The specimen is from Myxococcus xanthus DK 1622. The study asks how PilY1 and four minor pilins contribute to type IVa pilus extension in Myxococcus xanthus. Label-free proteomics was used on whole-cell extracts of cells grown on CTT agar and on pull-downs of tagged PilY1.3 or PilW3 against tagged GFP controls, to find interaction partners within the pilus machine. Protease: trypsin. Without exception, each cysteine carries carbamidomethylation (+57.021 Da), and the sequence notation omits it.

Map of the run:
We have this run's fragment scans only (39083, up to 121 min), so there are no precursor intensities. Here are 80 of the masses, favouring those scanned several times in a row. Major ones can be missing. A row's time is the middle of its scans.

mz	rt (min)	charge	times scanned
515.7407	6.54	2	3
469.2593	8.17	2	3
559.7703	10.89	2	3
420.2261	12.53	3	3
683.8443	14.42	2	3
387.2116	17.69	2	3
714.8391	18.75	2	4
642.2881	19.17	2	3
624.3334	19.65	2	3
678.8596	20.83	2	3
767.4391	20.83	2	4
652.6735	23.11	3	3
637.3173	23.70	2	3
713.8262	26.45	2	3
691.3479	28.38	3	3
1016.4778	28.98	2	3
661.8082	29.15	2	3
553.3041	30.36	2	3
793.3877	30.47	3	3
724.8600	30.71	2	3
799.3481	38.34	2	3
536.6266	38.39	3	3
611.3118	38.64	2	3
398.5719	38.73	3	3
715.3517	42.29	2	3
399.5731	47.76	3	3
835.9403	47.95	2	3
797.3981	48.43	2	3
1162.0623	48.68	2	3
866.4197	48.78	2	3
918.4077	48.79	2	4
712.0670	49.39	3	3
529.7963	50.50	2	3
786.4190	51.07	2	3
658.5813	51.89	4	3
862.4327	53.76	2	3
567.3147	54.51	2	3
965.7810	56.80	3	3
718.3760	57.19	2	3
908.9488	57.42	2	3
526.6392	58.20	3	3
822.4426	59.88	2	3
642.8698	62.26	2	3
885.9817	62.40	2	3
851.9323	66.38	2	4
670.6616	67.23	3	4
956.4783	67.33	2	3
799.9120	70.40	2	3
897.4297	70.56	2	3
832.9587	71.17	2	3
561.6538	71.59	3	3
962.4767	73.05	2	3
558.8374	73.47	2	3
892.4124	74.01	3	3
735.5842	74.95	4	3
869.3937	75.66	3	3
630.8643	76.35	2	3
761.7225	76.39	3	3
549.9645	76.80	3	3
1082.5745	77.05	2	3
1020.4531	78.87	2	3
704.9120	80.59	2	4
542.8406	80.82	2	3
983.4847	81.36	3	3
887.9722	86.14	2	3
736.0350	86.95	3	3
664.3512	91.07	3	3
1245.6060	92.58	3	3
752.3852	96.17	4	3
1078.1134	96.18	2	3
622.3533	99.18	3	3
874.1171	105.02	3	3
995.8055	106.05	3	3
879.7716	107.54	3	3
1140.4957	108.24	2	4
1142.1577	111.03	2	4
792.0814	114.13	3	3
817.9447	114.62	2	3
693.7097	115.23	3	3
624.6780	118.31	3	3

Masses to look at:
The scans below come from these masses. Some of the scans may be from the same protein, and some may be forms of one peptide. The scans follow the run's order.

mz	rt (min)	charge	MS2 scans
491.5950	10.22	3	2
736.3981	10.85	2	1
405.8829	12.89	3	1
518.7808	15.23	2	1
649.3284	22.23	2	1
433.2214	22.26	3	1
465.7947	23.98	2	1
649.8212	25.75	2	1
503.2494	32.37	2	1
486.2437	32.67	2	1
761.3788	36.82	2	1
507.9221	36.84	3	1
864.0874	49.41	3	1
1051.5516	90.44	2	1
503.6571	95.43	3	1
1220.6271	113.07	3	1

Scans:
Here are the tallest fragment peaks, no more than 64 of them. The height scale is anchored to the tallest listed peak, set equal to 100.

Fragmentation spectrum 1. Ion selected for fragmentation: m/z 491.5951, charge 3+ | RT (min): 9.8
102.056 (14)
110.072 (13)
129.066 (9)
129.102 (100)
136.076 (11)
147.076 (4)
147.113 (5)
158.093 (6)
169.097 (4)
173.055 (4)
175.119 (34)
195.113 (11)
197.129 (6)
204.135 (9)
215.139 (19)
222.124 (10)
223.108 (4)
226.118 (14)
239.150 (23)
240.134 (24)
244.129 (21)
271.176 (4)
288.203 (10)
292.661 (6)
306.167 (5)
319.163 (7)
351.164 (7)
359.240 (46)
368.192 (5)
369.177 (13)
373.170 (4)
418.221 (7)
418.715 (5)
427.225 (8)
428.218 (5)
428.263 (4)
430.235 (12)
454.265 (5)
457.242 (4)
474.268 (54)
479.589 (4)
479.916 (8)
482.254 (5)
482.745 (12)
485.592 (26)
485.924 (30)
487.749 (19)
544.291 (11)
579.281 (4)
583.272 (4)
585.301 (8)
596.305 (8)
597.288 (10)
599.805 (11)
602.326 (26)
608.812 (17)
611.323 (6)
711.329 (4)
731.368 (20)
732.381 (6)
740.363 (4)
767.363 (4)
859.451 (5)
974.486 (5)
Matched peaks: 175.12: y1+ +R, 288.20: y2+ +L, 359.24: y3+ +A, 474.27: y4+ +N(deam), 602.33: y5+ +Q, 731.37: y6+ +E, 430.24: y7++ +K, 974.49: y8+ +D, 487.75: y8++, 544.29: y9++ +I, 608.81: y10++ +E, 158.09: y1-NH3+, 271.18: y2-NH3+, 457.24: y4-NH3+, 585.30: y5-NH3+, 599.81: y10-H2O++, 239.15: b2-H2O+, 240.13: b2-NH3+, 368.19: b3-H2O+, 369.18: b3-NH3+, 596.31: b5-H2O+, 597.29: b5-NH3+, 427.23: b7-H2O++, 485.59: p-H2O+++, 485.92: p-NH3+++, 244.13: DK internal, 373.17: DKE internal, 102.06: imm. E
Suggested sequence: QKEIDKEQN(deam)ALR [0.99]
Source protein: Outer membrane protein, OmpH family (MXAN_4727, Q1D384)

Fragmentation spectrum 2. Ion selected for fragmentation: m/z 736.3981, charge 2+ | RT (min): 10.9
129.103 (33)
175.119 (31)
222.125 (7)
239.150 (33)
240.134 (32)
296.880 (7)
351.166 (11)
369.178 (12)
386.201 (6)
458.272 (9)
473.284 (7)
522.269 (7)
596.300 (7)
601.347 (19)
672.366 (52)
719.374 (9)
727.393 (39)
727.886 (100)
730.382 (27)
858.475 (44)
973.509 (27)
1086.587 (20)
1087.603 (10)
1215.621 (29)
Compared with scan 1, this peptide measures about 0.98 Da lighter. The peaks in common include that scan's y1+. Moved by the same mass: scan 1's y4+ to 473.28, y5+ to 601.35, y6+ to 730.38, y8+ to 973.51.
Matched peaks: 175.12: y1+ +R, 473.28: y4+ +NAL, 601.35: y5+ +Q, 730.38: y6+ +E, 858.48: y7+ +K, 973.51: y8+ +D, 1086.59: y9+ +I, 1215.62: y10+ +E, 672.37: y11++ +K, 386.20: b3+ +QKE, 239.15: b2-H2O+, 240.13: b2-NH3+, 369.18: b3-NH3+, 596.30: b5-H2O+, 727.39: p-H2O++, 727.89: p-NH3++
Suggested sequence: QKEIDKEQNALR [0.99]
Source protein: Outer membrane protein, OmpH family (MXAN_4727, Q1D384)

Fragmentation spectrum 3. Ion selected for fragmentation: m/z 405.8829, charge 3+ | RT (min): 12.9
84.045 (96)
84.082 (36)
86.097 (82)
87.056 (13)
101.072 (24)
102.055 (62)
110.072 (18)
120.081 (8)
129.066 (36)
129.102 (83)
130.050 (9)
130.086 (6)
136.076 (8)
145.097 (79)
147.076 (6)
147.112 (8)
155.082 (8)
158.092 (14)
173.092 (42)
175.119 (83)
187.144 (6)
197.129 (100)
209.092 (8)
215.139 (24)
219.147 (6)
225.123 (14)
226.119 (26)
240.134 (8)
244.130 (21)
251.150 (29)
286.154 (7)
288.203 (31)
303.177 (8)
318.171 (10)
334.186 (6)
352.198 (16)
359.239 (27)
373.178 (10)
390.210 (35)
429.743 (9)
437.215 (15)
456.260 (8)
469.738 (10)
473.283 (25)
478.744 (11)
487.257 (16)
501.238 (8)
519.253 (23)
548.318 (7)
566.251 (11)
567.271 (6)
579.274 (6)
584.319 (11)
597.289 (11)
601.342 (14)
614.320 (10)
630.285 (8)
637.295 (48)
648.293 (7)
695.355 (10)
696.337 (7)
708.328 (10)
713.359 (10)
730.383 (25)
Compared with scan 2, this peptide measures about 256.15 Da lighter. Recurring here: scan 2's y1+, y4+, y5+ and y6+.
Matched peaks: 175.12: y1+ +R, 288.20: y2+ +L, 359.24: y3+ +A, 473.28: y4+ +N, 601.34: y5+ +Q, 730.38: y6+ +E, 429.74: y7++ +K, 487.26: y8++ +D, 158.09: y1-NH3+, 456.26: y4-NH3+, 584.32: y5-NH3+, 713.36: y6-NH3+, 478.74: y8-NH3++, 225.12: b2-H2O+, 597.29: b5-H2O+, 102.06: a1+, 215.14: a2+, 84.05: imm. E-H2O, 84.08: imm. K-NH3, 86.10: imm. L/I, 87.06: imm. N, 101.07: imm. Q
Suggested sequence: EIDKEQNALR [0.99]
Source protein: Outer membrane protein, OmpH family (MXAN_4727, Q1D384)

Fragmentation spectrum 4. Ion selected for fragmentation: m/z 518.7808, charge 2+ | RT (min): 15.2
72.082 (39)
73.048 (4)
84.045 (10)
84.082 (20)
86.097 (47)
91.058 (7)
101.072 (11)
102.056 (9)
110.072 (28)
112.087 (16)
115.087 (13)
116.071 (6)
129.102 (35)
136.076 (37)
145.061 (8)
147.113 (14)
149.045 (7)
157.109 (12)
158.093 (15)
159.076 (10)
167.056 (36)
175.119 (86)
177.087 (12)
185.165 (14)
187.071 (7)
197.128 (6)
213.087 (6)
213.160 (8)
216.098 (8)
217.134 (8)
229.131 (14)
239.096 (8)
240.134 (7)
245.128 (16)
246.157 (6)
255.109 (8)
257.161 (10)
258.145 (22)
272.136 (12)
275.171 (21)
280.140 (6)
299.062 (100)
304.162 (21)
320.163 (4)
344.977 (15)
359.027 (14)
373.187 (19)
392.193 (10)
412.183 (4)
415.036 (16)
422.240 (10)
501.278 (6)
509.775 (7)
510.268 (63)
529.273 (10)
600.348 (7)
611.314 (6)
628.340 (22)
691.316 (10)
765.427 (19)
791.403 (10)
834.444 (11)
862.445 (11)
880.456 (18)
Matched peaks: 175.12: y1+ +R, 246.16: y2+ +A, 765.43: y7+, 880.46: y8+ +D, 272.14: b2+ +RD, 529.27: b5+ +SGI, 628.34: b6+ +V, 791.40: b7+ +Y, 862.45: b8+ +A, 157.11: y1-H2O+, 158.09: y1-NH3+, 229.13: y2-NH3+, 392.19: y3-NH3+, 255.11: b2-NH3+, 611.31: b6-NH3+, 501.28: a5+, 600.35: a6+, 834.44: a8+, 509.78: p-H2O++, 510.27: p-NH3++, 145.06: SG internal, 185.17: IV-CO internal, 213.16: IV internal, 240.13: SGI-H2O internal, 258.15: SGI internal, 72.08: imm. V, 86.10: imm. L/I, 112.09: imm. R-NH3, 136.08: imm. Y
Suggested sequence: RDSGIVYAR [0.99]
Source protein: Outer membrane protein, OmpH family (MXAN_4727, Q1D384)

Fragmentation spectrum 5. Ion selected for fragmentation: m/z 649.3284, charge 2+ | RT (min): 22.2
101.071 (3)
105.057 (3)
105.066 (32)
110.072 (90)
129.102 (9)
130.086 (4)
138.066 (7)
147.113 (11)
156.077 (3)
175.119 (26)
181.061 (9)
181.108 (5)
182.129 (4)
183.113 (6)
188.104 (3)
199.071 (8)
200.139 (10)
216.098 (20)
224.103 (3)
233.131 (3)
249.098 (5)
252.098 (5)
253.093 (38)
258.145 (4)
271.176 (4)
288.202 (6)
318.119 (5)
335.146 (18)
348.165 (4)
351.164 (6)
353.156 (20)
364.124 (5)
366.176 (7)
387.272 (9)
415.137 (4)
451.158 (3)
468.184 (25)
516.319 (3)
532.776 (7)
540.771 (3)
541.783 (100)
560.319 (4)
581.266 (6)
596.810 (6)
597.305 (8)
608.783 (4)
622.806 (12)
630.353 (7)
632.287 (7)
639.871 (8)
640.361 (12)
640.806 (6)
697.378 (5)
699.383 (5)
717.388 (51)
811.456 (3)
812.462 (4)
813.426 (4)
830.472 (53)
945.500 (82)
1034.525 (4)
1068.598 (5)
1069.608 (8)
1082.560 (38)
Matched peaks: 175.12: y1+ +R, 288.20: y2+ +I, 387.27: y3+ +V, 516.32: y4+ +E, 630.35: y5+ +N, 717.39: y6+ +S, 830.47: y7+ +I, 945.50: y8+ +D, 1082.56: y9+ +H, 541.78: y9++, 216.10: b2+ +SQ, 353.16: b3+ +H, 468.18: b4+ +D, 581.27: b5+ +I, 271.18: y2-NH3+, 699.38: y6-H2O+, 812.46: y7-H2O+, 532.78: y9-H2O++, 596.81: y10-H2O++, 597.31: y10-NH3++, 199.07: b2-NH3+, 335.15: b3-H2O+, 451.16: b4-NH3+, 188.10: a2+, 253.09: HD internal, 366.18: HDI internal, 101.07: imm. Q, 110.07: imm. H
Suggested sequence: SQHDISNEVIR [0.99]
Source protein: Outer membrane protein, OmpH family (MXAN_4727, Q1D384)

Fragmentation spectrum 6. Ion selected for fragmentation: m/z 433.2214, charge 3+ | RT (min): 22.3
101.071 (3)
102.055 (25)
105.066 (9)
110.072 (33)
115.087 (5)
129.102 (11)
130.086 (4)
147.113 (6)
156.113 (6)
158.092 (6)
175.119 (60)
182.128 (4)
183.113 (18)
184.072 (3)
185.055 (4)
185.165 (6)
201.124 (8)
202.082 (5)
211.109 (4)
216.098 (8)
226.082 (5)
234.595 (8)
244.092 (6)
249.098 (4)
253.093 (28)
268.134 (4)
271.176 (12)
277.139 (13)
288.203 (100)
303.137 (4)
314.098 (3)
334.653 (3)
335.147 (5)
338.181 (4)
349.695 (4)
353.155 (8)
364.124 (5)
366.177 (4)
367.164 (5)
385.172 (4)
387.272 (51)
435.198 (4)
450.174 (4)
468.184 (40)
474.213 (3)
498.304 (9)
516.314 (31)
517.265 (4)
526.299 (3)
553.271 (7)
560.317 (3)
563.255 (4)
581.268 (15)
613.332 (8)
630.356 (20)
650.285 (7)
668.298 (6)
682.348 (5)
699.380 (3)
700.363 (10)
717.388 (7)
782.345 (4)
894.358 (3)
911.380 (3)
The same neutral mass as scan 5, in a different charge state and at about the same time. The peaks in common include scan 5's b4+, b5+, y1+, y2+, y3+, y4+, y5+ and y6+.
Matched peaks: 175.12: y1+ +R, 288.20: y2+ +I, 387.27: y3+ +V, 516.31: y4+ +E, 630.36: y5+ +N, 717.39: y6+ +S, 216.10: b2+ +SQ, 353.16: b3+ +H, 468.18: b4+ +D, 234.60: b4++, 581.27: b5+ +I, 668.30: b6+ +S, 334.65: b6++, 782.35: b7+ +N, 911.38: b8+ +E, 158.09: y1-NH3+, 271.18: y2-NH3+, 498.30: y4-H2O+, 613.33: y5-NH3+, 699.38: y6-H2O+, 700.36: y6-NH3+, 335.15: b3-H2O+, 450.17: b4-H2O+, 226.08: b4-NH3++, 563.26: b5-H2O+, 650.29: b6-H2O+, 894.36: b8-NH3+, 553.27: b10-H2O++, 183.11: IS-H2O internal, 184.07: SN-H2O internal, 201.12: IS internal, 202.08: SN internal, 244.09: NE internal, 253.09: HD internal, 366.18: HDI internal, 101.07: imm. Q, 102.06: imm. E, 110.07: imm. H
Suggested sequence: SQHDISNEVIR [0.99]
Source protein: Outer membrane protein, OmpH family (MXAN_4727, Q1D384)

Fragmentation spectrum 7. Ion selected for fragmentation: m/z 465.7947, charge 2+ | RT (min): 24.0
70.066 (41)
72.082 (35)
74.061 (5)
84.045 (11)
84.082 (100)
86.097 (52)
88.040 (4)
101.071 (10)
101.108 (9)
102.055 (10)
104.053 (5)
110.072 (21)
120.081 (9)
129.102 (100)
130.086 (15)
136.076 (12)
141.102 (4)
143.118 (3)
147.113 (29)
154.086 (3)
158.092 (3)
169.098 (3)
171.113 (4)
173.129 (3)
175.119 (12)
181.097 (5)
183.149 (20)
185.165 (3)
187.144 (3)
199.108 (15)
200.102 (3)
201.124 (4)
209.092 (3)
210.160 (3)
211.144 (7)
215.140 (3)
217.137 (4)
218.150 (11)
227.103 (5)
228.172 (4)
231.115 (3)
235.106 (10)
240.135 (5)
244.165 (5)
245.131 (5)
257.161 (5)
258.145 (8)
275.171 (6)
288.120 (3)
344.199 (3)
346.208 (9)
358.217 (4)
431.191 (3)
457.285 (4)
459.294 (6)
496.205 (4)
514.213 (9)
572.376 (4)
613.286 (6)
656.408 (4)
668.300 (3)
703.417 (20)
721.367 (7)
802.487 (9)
Matched peaks: 147.11: y1+ +K, 275.17: y2+ +Q, 346.21: y3+ +A, 459.29: y4+ +L, 572.38: y5+ +L, 703.42: y6+ +M, 802.49: y7+ +V, 228.17: b2+ +KV, 129.10: y1-H2O+, 130.09: y1-NH3+, 257.16: y2-H2O+, 258.15: y2-NH3+, 210.16: b2-H2O+, 211.14: b2-NH3+, 101.11: a1+, 457.29: p-NH3++, 344.20: VML internal, 358.22: MLL internal, 72.08: imm. V, 84.05: imm. Q-NH3, 84.08: imm. K-NH3, 86.10: imm. L/I, 101.07: imm. Q, 104.05: imm. M
Suggested sequence: KVMLLAQK [0.99]
Source protein: Outer membrane protein, OmpH family (MXAN_4727, Q1D384)

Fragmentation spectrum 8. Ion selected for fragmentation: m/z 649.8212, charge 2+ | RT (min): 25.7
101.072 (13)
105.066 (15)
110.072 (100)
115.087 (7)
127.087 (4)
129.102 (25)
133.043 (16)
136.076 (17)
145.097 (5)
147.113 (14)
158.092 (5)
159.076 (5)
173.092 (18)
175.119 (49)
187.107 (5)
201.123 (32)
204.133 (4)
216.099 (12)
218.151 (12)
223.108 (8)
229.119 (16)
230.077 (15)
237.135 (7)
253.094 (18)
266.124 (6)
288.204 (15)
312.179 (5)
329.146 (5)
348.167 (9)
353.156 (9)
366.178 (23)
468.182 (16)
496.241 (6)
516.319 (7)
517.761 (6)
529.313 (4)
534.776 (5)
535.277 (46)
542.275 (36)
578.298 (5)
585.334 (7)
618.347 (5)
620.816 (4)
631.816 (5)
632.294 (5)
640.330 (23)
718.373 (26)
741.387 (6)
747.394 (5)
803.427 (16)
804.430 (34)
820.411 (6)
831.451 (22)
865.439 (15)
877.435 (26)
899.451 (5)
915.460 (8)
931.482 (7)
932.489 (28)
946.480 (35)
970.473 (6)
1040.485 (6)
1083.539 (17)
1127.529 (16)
Against scan 6, the neutral mass is about 0.99 Da heavier. The peaks in common include scan 6's b2+, b3+, b4+, y1+, y2+ and y4+. Shifted by that mass: scan 6's y6+ to 718.37.
Matched peaks: 175.12: y1+ +R, 288.20: y2+ +I, 516.32: y4+ +EV, 718.37: y6+ +SN(deam), 831.45: y7+ +I, 946.48: y8+ +D, 1083.54: y9+ +H, 542.28: y9++, 216.10: b2+ +SQ, 353.16: b3+ +H, 468.18: b4+ +D, 158.09: y1-NH3+, 366.18: HDI internal, 101.07: imm. Q, 110.07: imm. H
Suggested sequence: SQHDISN(deam)EVIR [0.95]
Source protein: Outer membrane protein, OmpH family (MXAN_4727, Q1D384)

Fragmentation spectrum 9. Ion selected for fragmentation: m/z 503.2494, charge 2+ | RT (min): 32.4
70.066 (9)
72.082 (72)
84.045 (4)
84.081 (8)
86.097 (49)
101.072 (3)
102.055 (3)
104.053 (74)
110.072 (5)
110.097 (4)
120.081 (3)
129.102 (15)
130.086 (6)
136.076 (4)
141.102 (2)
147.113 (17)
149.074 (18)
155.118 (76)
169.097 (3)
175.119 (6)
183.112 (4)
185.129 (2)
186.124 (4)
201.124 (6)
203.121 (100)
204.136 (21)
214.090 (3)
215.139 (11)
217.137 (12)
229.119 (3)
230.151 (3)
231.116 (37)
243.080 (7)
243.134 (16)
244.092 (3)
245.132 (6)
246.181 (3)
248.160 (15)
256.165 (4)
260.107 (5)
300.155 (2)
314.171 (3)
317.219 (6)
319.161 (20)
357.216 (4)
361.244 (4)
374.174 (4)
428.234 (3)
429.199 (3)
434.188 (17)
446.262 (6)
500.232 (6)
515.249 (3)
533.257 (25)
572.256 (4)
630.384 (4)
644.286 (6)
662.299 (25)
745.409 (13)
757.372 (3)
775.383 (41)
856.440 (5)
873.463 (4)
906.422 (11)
Matched peaks: 147.11: y1+ +K, 204.14: y2+ +G, 319.16: y3+ +D, 434.19: y4+ +D, 533.26: y5+ +V, 662.30: y6+ +E, 775.38: y7+ +L, 906.42: y8+ +M, 231.12: b2+ +VM, 129.10: y1-H2O+, 130.09: y1-NH3+, 186.12: y2-H2O+, 515.25: y5-H2O+, 644.29: y6-H2O+, 757.37: y7-H2O+, 203.12: a2+, 201.12: EV-CO internal, 215.14: LE-CO internal, 217.14: ML-CO internal, 229.12: EV internal, 243.13: LE internal, 245.13: ML internal, 374.17: MLE internal, 72.08: imm. V, 84.05: imm. E-H2O, 84.08: imm. K-NH3, 86.10: imm. L/I, 102.06: imm. E, 104.05: imm. M
Suggested sequence: VMLEVDDGK [0.99]
Source protein: Outer membrane protein, OmpH family (MXAN_4727, Q1D384)

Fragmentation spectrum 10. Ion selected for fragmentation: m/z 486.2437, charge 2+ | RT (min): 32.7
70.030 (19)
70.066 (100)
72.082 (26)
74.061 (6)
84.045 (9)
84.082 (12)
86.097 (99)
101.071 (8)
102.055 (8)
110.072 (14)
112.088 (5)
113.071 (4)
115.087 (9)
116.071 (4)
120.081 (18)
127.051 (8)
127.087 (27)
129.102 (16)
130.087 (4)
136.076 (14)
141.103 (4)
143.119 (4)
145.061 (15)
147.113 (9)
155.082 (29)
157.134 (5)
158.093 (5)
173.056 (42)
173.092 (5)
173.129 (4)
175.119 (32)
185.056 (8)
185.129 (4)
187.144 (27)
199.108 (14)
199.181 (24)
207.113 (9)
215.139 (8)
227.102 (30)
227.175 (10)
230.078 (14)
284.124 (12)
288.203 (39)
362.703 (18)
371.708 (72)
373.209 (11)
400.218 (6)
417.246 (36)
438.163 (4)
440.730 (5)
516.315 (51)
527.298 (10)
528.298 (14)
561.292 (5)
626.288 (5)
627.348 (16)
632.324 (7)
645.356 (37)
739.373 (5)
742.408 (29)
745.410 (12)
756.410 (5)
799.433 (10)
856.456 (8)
Matched peaks: nothing assigned
Suggested sequence: not identified

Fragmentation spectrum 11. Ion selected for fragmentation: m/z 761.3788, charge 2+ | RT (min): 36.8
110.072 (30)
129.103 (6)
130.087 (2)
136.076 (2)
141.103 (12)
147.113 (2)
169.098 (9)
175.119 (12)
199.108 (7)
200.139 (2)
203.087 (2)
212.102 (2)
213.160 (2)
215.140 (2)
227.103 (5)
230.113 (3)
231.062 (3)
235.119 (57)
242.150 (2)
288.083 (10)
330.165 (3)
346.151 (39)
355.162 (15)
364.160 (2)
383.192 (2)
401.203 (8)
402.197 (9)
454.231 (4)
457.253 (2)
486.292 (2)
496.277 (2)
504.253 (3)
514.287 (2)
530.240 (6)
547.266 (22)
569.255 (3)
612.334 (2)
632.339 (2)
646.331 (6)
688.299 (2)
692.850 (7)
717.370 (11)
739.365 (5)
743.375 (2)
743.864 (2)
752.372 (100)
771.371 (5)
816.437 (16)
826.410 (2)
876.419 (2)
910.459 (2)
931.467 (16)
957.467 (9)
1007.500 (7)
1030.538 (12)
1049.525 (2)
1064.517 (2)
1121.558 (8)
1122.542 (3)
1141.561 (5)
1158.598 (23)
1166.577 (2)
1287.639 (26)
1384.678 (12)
Matched peaks: 175.12: y1+ +R, 547.27: y5+, 646.33: y6+ +V, 717.37: y7+ +A, 816.44: y8+ +V, 931.47: y9+ +D, 1030.54: y10+ +V, 1158.60: y11+ +Q, 1287.64: y12+ +E, 1384.68: y13+ +P, 692.85: y13++, 235.12: b2+ +HP, 364.16: b3+ +E, 876.42: b8+, 530.24: y5-NH3+, 1141.56: y11-NH3+, 346.15: b3-H2O+, 688.30: b6-H2O+, 957.47: b9-H2O+, 752.37: p-H2O++, 199.11: PE-CO internal, 227.10: PE internal, 355.16: PEQ internal, 454.23: PEQV internal, 569.26: PEQVD internal, 110.07: imm. H
Suggested sequence: HPEQVDVAVPMGSR [0.99]
Source protein: Phospholipase/carboxylesterase family protein (MXAN_5251, Q1D1S0)

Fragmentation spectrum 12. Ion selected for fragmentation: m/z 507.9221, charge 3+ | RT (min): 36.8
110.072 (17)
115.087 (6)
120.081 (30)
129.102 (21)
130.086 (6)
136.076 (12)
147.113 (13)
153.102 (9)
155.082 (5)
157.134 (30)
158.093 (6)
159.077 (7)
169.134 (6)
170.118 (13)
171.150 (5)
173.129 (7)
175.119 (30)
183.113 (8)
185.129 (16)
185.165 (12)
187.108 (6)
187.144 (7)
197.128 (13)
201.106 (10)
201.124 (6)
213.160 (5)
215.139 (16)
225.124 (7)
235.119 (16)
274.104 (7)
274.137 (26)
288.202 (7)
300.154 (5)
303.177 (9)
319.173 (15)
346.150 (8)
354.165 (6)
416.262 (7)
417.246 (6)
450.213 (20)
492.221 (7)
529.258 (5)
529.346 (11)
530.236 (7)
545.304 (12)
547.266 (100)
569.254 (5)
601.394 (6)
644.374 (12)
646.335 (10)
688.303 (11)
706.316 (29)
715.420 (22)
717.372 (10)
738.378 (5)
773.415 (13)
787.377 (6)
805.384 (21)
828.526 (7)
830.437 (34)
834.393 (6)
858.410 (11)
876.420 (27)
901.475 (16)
Same neutral mass as scan 11, at another charge and at about the same time. Shared peaks include scan 11's b2+, b8+, y1+, y5+, y6+ and y7+.
Matched peaks: 175.12: y1+ +R, 319.17: y3+ +GS, 450.21: y4+ +M, 547.27: y5+ +P, 274.14: y5++, 646.34: y6+ +V, 717.37: y7+ +A, 235.12: b2+ +HP, 492.22: b4+ +EQ, 706.32: b6+ +VD, 805.38: b7+ +V, 876.42: b8+ +A, 158.09: y1-NH3+, 529.26: y5-H2O+, 530.24: y5-NH3+, 346.15: b3-H2O+, 688.30: b6-H2O+, 787.38: b7-H2O+, 858.41: b8-H2O+, 169.13: VP-CO internal, 197.13: VP internal, 569.25: PEQVD internal, 110.07: imm. H
Suggested sequence: HPEQVDVAVPMGSR [0.99]
Source protein: Phospholipase/carboxylesterase family protein (MXAN_5251, Q1D1S0)

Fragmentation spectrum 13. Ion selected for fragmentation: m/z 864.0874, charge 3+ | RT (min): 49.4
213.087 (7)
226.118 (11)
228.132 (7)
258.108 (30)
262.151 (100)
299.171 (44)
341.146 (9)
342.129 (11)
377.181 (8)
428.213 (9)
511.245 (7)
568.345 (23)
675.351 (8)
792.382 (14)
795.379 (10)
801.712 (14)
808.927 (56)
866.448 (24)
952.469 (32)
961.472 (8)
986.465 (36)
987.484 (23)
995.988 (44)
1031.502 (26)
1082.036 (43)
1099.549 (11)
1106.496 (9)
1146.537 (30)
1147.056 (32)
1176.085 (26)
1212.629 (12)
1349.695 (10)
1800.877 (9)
Matched peaks: 262.15: y2+ +SR, 377.18: y3+ +D, 792.38: y8+, 986.47: y10+ +GH, 1099.55: y11+ +I, 1212.63: y12+ +L, 1349.70: y13+ +H, 675.35: y13++, 808.93: y16++ +GPI, 866.45: y17++ +D, 952.47: y19++ +GD, 995.99: y20++ +S, 1031.50: y21++ +A, 1082.04: y22++ +T, 1146.54: y23++ +E, 299.17: b3+ +AVQ, 428.21: b4+ +E, 987.48: y20-NH3++, 511.25: b5-H2O+, 228.13: VQ internal, 258.11: QE internal
Suggested sequence: AVQETASGDDGPIHLIGHSTGGLDSR [0.99]
Source protein: Triacylglycerol lipase (MXAN_0869, Q1DDZ3)

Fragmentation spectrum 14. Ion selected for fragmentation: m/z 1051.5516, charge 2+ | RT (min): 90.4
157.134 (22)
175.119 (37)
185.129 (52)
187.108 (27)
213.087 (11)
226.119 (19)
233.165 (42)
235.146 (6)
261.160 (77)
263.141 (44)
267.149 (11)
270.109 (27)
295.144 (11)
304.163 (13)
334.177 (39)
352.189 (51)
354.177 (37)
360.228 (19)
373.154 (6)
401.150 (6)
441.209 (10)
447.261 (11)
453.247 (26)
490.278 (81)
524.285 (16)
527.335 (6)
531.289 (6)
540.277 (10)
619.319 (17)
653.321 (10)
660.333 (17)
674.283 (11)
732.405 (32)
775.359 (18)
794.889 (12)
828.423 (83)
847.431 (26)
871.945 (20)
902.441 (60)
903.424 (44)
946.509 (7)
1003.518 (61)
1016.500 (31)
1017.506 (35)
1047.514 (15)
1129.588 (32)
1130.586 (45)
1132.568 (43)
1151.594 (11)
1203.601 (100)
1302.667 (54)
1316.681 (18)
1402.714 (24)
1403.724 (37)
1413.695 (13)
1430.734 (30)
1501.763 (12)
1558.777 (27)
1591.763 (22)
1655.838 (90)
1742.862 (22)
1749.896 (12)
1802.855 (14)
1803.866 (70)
Matched peaks: 175.12: y1+ +R, 490.28: y4+ +PFA, 619.32: y5+ +E, 732.41: y6+ +L, 847.43: y7+ +D, 1003.52: y9+ +GV, 1132.57: y10+ +E, 1203.60: y11+ +A, 1302.67: y12+ +V, 1430.73: y13+ +Q, 1501.76: y14+ +A, 1558.78: y15+ +G, 1655.84: y16+ +P, 828.42: y16++, 1742.86: y17+ +S, 871.95: y17++, 261.16: b2+ +LF, 360.23: b3+ +V, 447.26: b4+ +S, 1413.70: y13-NH3+, 233.17: a2+, 187.11: VS internal, 226.12: PGA internal, 334.18: FVS internal, 354.18: PGAQ internal, 453.25: PGAQV internal, 524.29: PGAQVA internal
Suggested sequence: LFVSPGAQVAEGVDLEPFAR [0.99]
Source protein: Triacylglycerol lipase (MXAN_0869, Q1DDZ3)

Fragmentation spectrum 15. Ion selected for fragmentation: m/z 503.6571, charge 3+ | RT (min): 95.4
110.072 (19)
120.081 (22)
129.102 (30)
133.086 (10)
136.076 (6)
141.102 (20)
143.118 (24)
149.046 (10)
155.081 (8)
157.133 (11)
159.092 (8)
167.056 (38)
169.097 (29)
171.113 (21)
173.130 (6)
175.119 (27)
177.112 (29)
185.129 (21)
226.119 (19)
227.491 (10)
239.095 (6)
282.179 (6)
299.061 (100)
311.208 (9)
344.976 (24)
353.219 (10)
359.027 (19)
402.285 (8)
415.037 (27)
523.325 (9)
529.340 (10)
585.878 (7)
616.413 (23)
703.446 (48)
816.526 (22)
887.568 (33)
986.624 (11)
Matched peaks: 175.12: y1+ +R, 402.29: y3+ +VK, 616.41: y5+ +TL, 703.45: y6+ +S, 816.53: y7+ +L, 887.57: y8+ +A, 986.62: y9+ +V, 529.34: y10++ +A, 585.88: y11++ +L, 171.11: b2+ +LG, 523.33: b6+, 143.12: a2+, 226.12: GPA internal, 282.18: PAL internal, 353.22: PALA internal
Suggested sequence: LGPALAVALSTLVKR [0.99]
Source protein: ROK family protein (MXAN_0299, Q1DFJ4)

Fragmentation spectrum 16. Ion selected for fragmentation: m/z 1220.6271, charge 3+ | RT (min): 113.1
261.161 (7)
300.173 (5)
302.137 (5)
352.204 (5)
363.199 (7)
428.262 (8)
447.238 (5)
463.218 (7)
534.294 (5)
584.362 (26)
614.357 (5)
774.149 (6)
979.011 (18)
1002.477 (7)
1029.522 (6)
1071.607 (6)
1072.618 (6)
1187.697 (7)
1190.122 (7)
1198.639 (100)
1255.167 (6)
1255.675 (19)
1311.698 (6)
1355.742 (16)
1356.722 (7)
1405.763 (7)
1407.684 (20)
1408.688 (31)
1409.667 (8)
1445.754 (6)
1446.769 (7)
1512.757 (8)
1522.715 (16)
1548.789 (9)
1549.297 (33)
Matched peaks: 428.26: y4+, 584.36: y5+ +R, 1071.61: y10+, 979.01: y18++, 1029.52: y19++ +T, 1198.64: y22++ +PQL, 1255.17: y23++ +I, 1311.70: y24++ +L, 1405.76: y26++ +TS, 1549.30: y29++ +GN(deam)D, 261.16: b2+ +FL, 463.22: b4+ +SD, 1190.12: y22-NH3++, 302.14: SDV internal, 1072.62: y10+ isotope, 1255.68: y23++ isotope
Suggested sequence: FLSDVGN(deam)DTSLIPQLTPEGIDLFNASTLDRPGVR picked at isotope +1 [0.85]; or FLSDVGNDTSLIPQLTPEGIDLFNASTLDRPGVR picked at isotope +2 [0.05]
Either deamidation, or the instrument picked a heavier isotope.
Source protein: Triacylglycerol lipase (MXAN_0869, Q1DDZ3)

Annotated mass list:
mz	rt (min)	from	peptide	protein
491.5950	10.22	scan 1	QKEIDKEQN(deam)ALR	Outer membrane protein, OmpH family (Q1D384)
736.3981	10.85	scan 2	QKEIDKEQNALR	Outer membrane protein, OmpH family (Q1D384)
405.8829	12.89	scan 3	EIDKEQNALR	Outer membrane protein, OmpH family (Q1D384)
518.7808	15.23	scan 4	RDSGIVYAR	Outer membrane protein, OmpH family (Q1D384)
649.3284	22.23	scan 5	SQHDISNEVIR	Outer membrane protein, OmpH family (Q1D384)
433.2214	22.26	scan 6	SQHDISNEVIR	Outer membrane protein, OmpH family (Q1D384)
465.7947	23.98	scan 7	KVMLLAQK	Outer membrane protein, OmpH family (Q1D384)
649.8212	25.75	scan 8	SQHDISN(deam)EVIR	Outer membrane protein, OmpH family (Q1D384)
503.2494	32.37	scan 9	VMLEVDDGK	Outer membrane protein, OmpH family (Q1D384)
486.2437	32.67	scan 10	unlabelled	-
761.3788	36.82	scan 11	HPEQVDVAVPMGSR	Phospholipase/carboxylesterase family protein (Q1D1S0)
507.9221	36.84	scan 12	HPEQVDVAVPMGSR	Phospholipase/carboxylesterase family protein (Q1D1S0)
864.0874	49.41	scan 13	AVQETASGDDGPIHLIGHSTGGLDSR	Triacylglycerol lipase (Q1DDZ3)
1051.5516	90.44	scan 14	LFVSPGAQVAEGVDLEPFAR	Triacylglycerol lipase (Q1DDZ3)
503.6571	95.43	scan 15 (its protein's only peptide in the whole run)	LGPALAVALSTLVKR	ROK family protein (Q1DFJ4) (rests on one peptide)
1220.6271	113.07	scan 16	FLSDVGN(deam)DTSLIPQLTPEGIDLFNASTLDRPGVR picked at isotope +1	Triacylglycerol lipase (Q1DDZ3)

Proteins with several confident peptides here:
- Scans 1, 2, 3, 4, 5, 6, 7, 8 and 9: 6 peptides of Outer membrane protein, OmpH family (MXAN_4727, Q1D384). These scans cover residues 40-48, 62-73, 101-108 and 151-170 of its 187 residues.
- Scans 13, 14 and 16: 3 peptides of Triacylglycerol lipase (MXAN_0869, Q1DDZ3). These scans cover residues 70-115 and 209-242 of its 388 residues.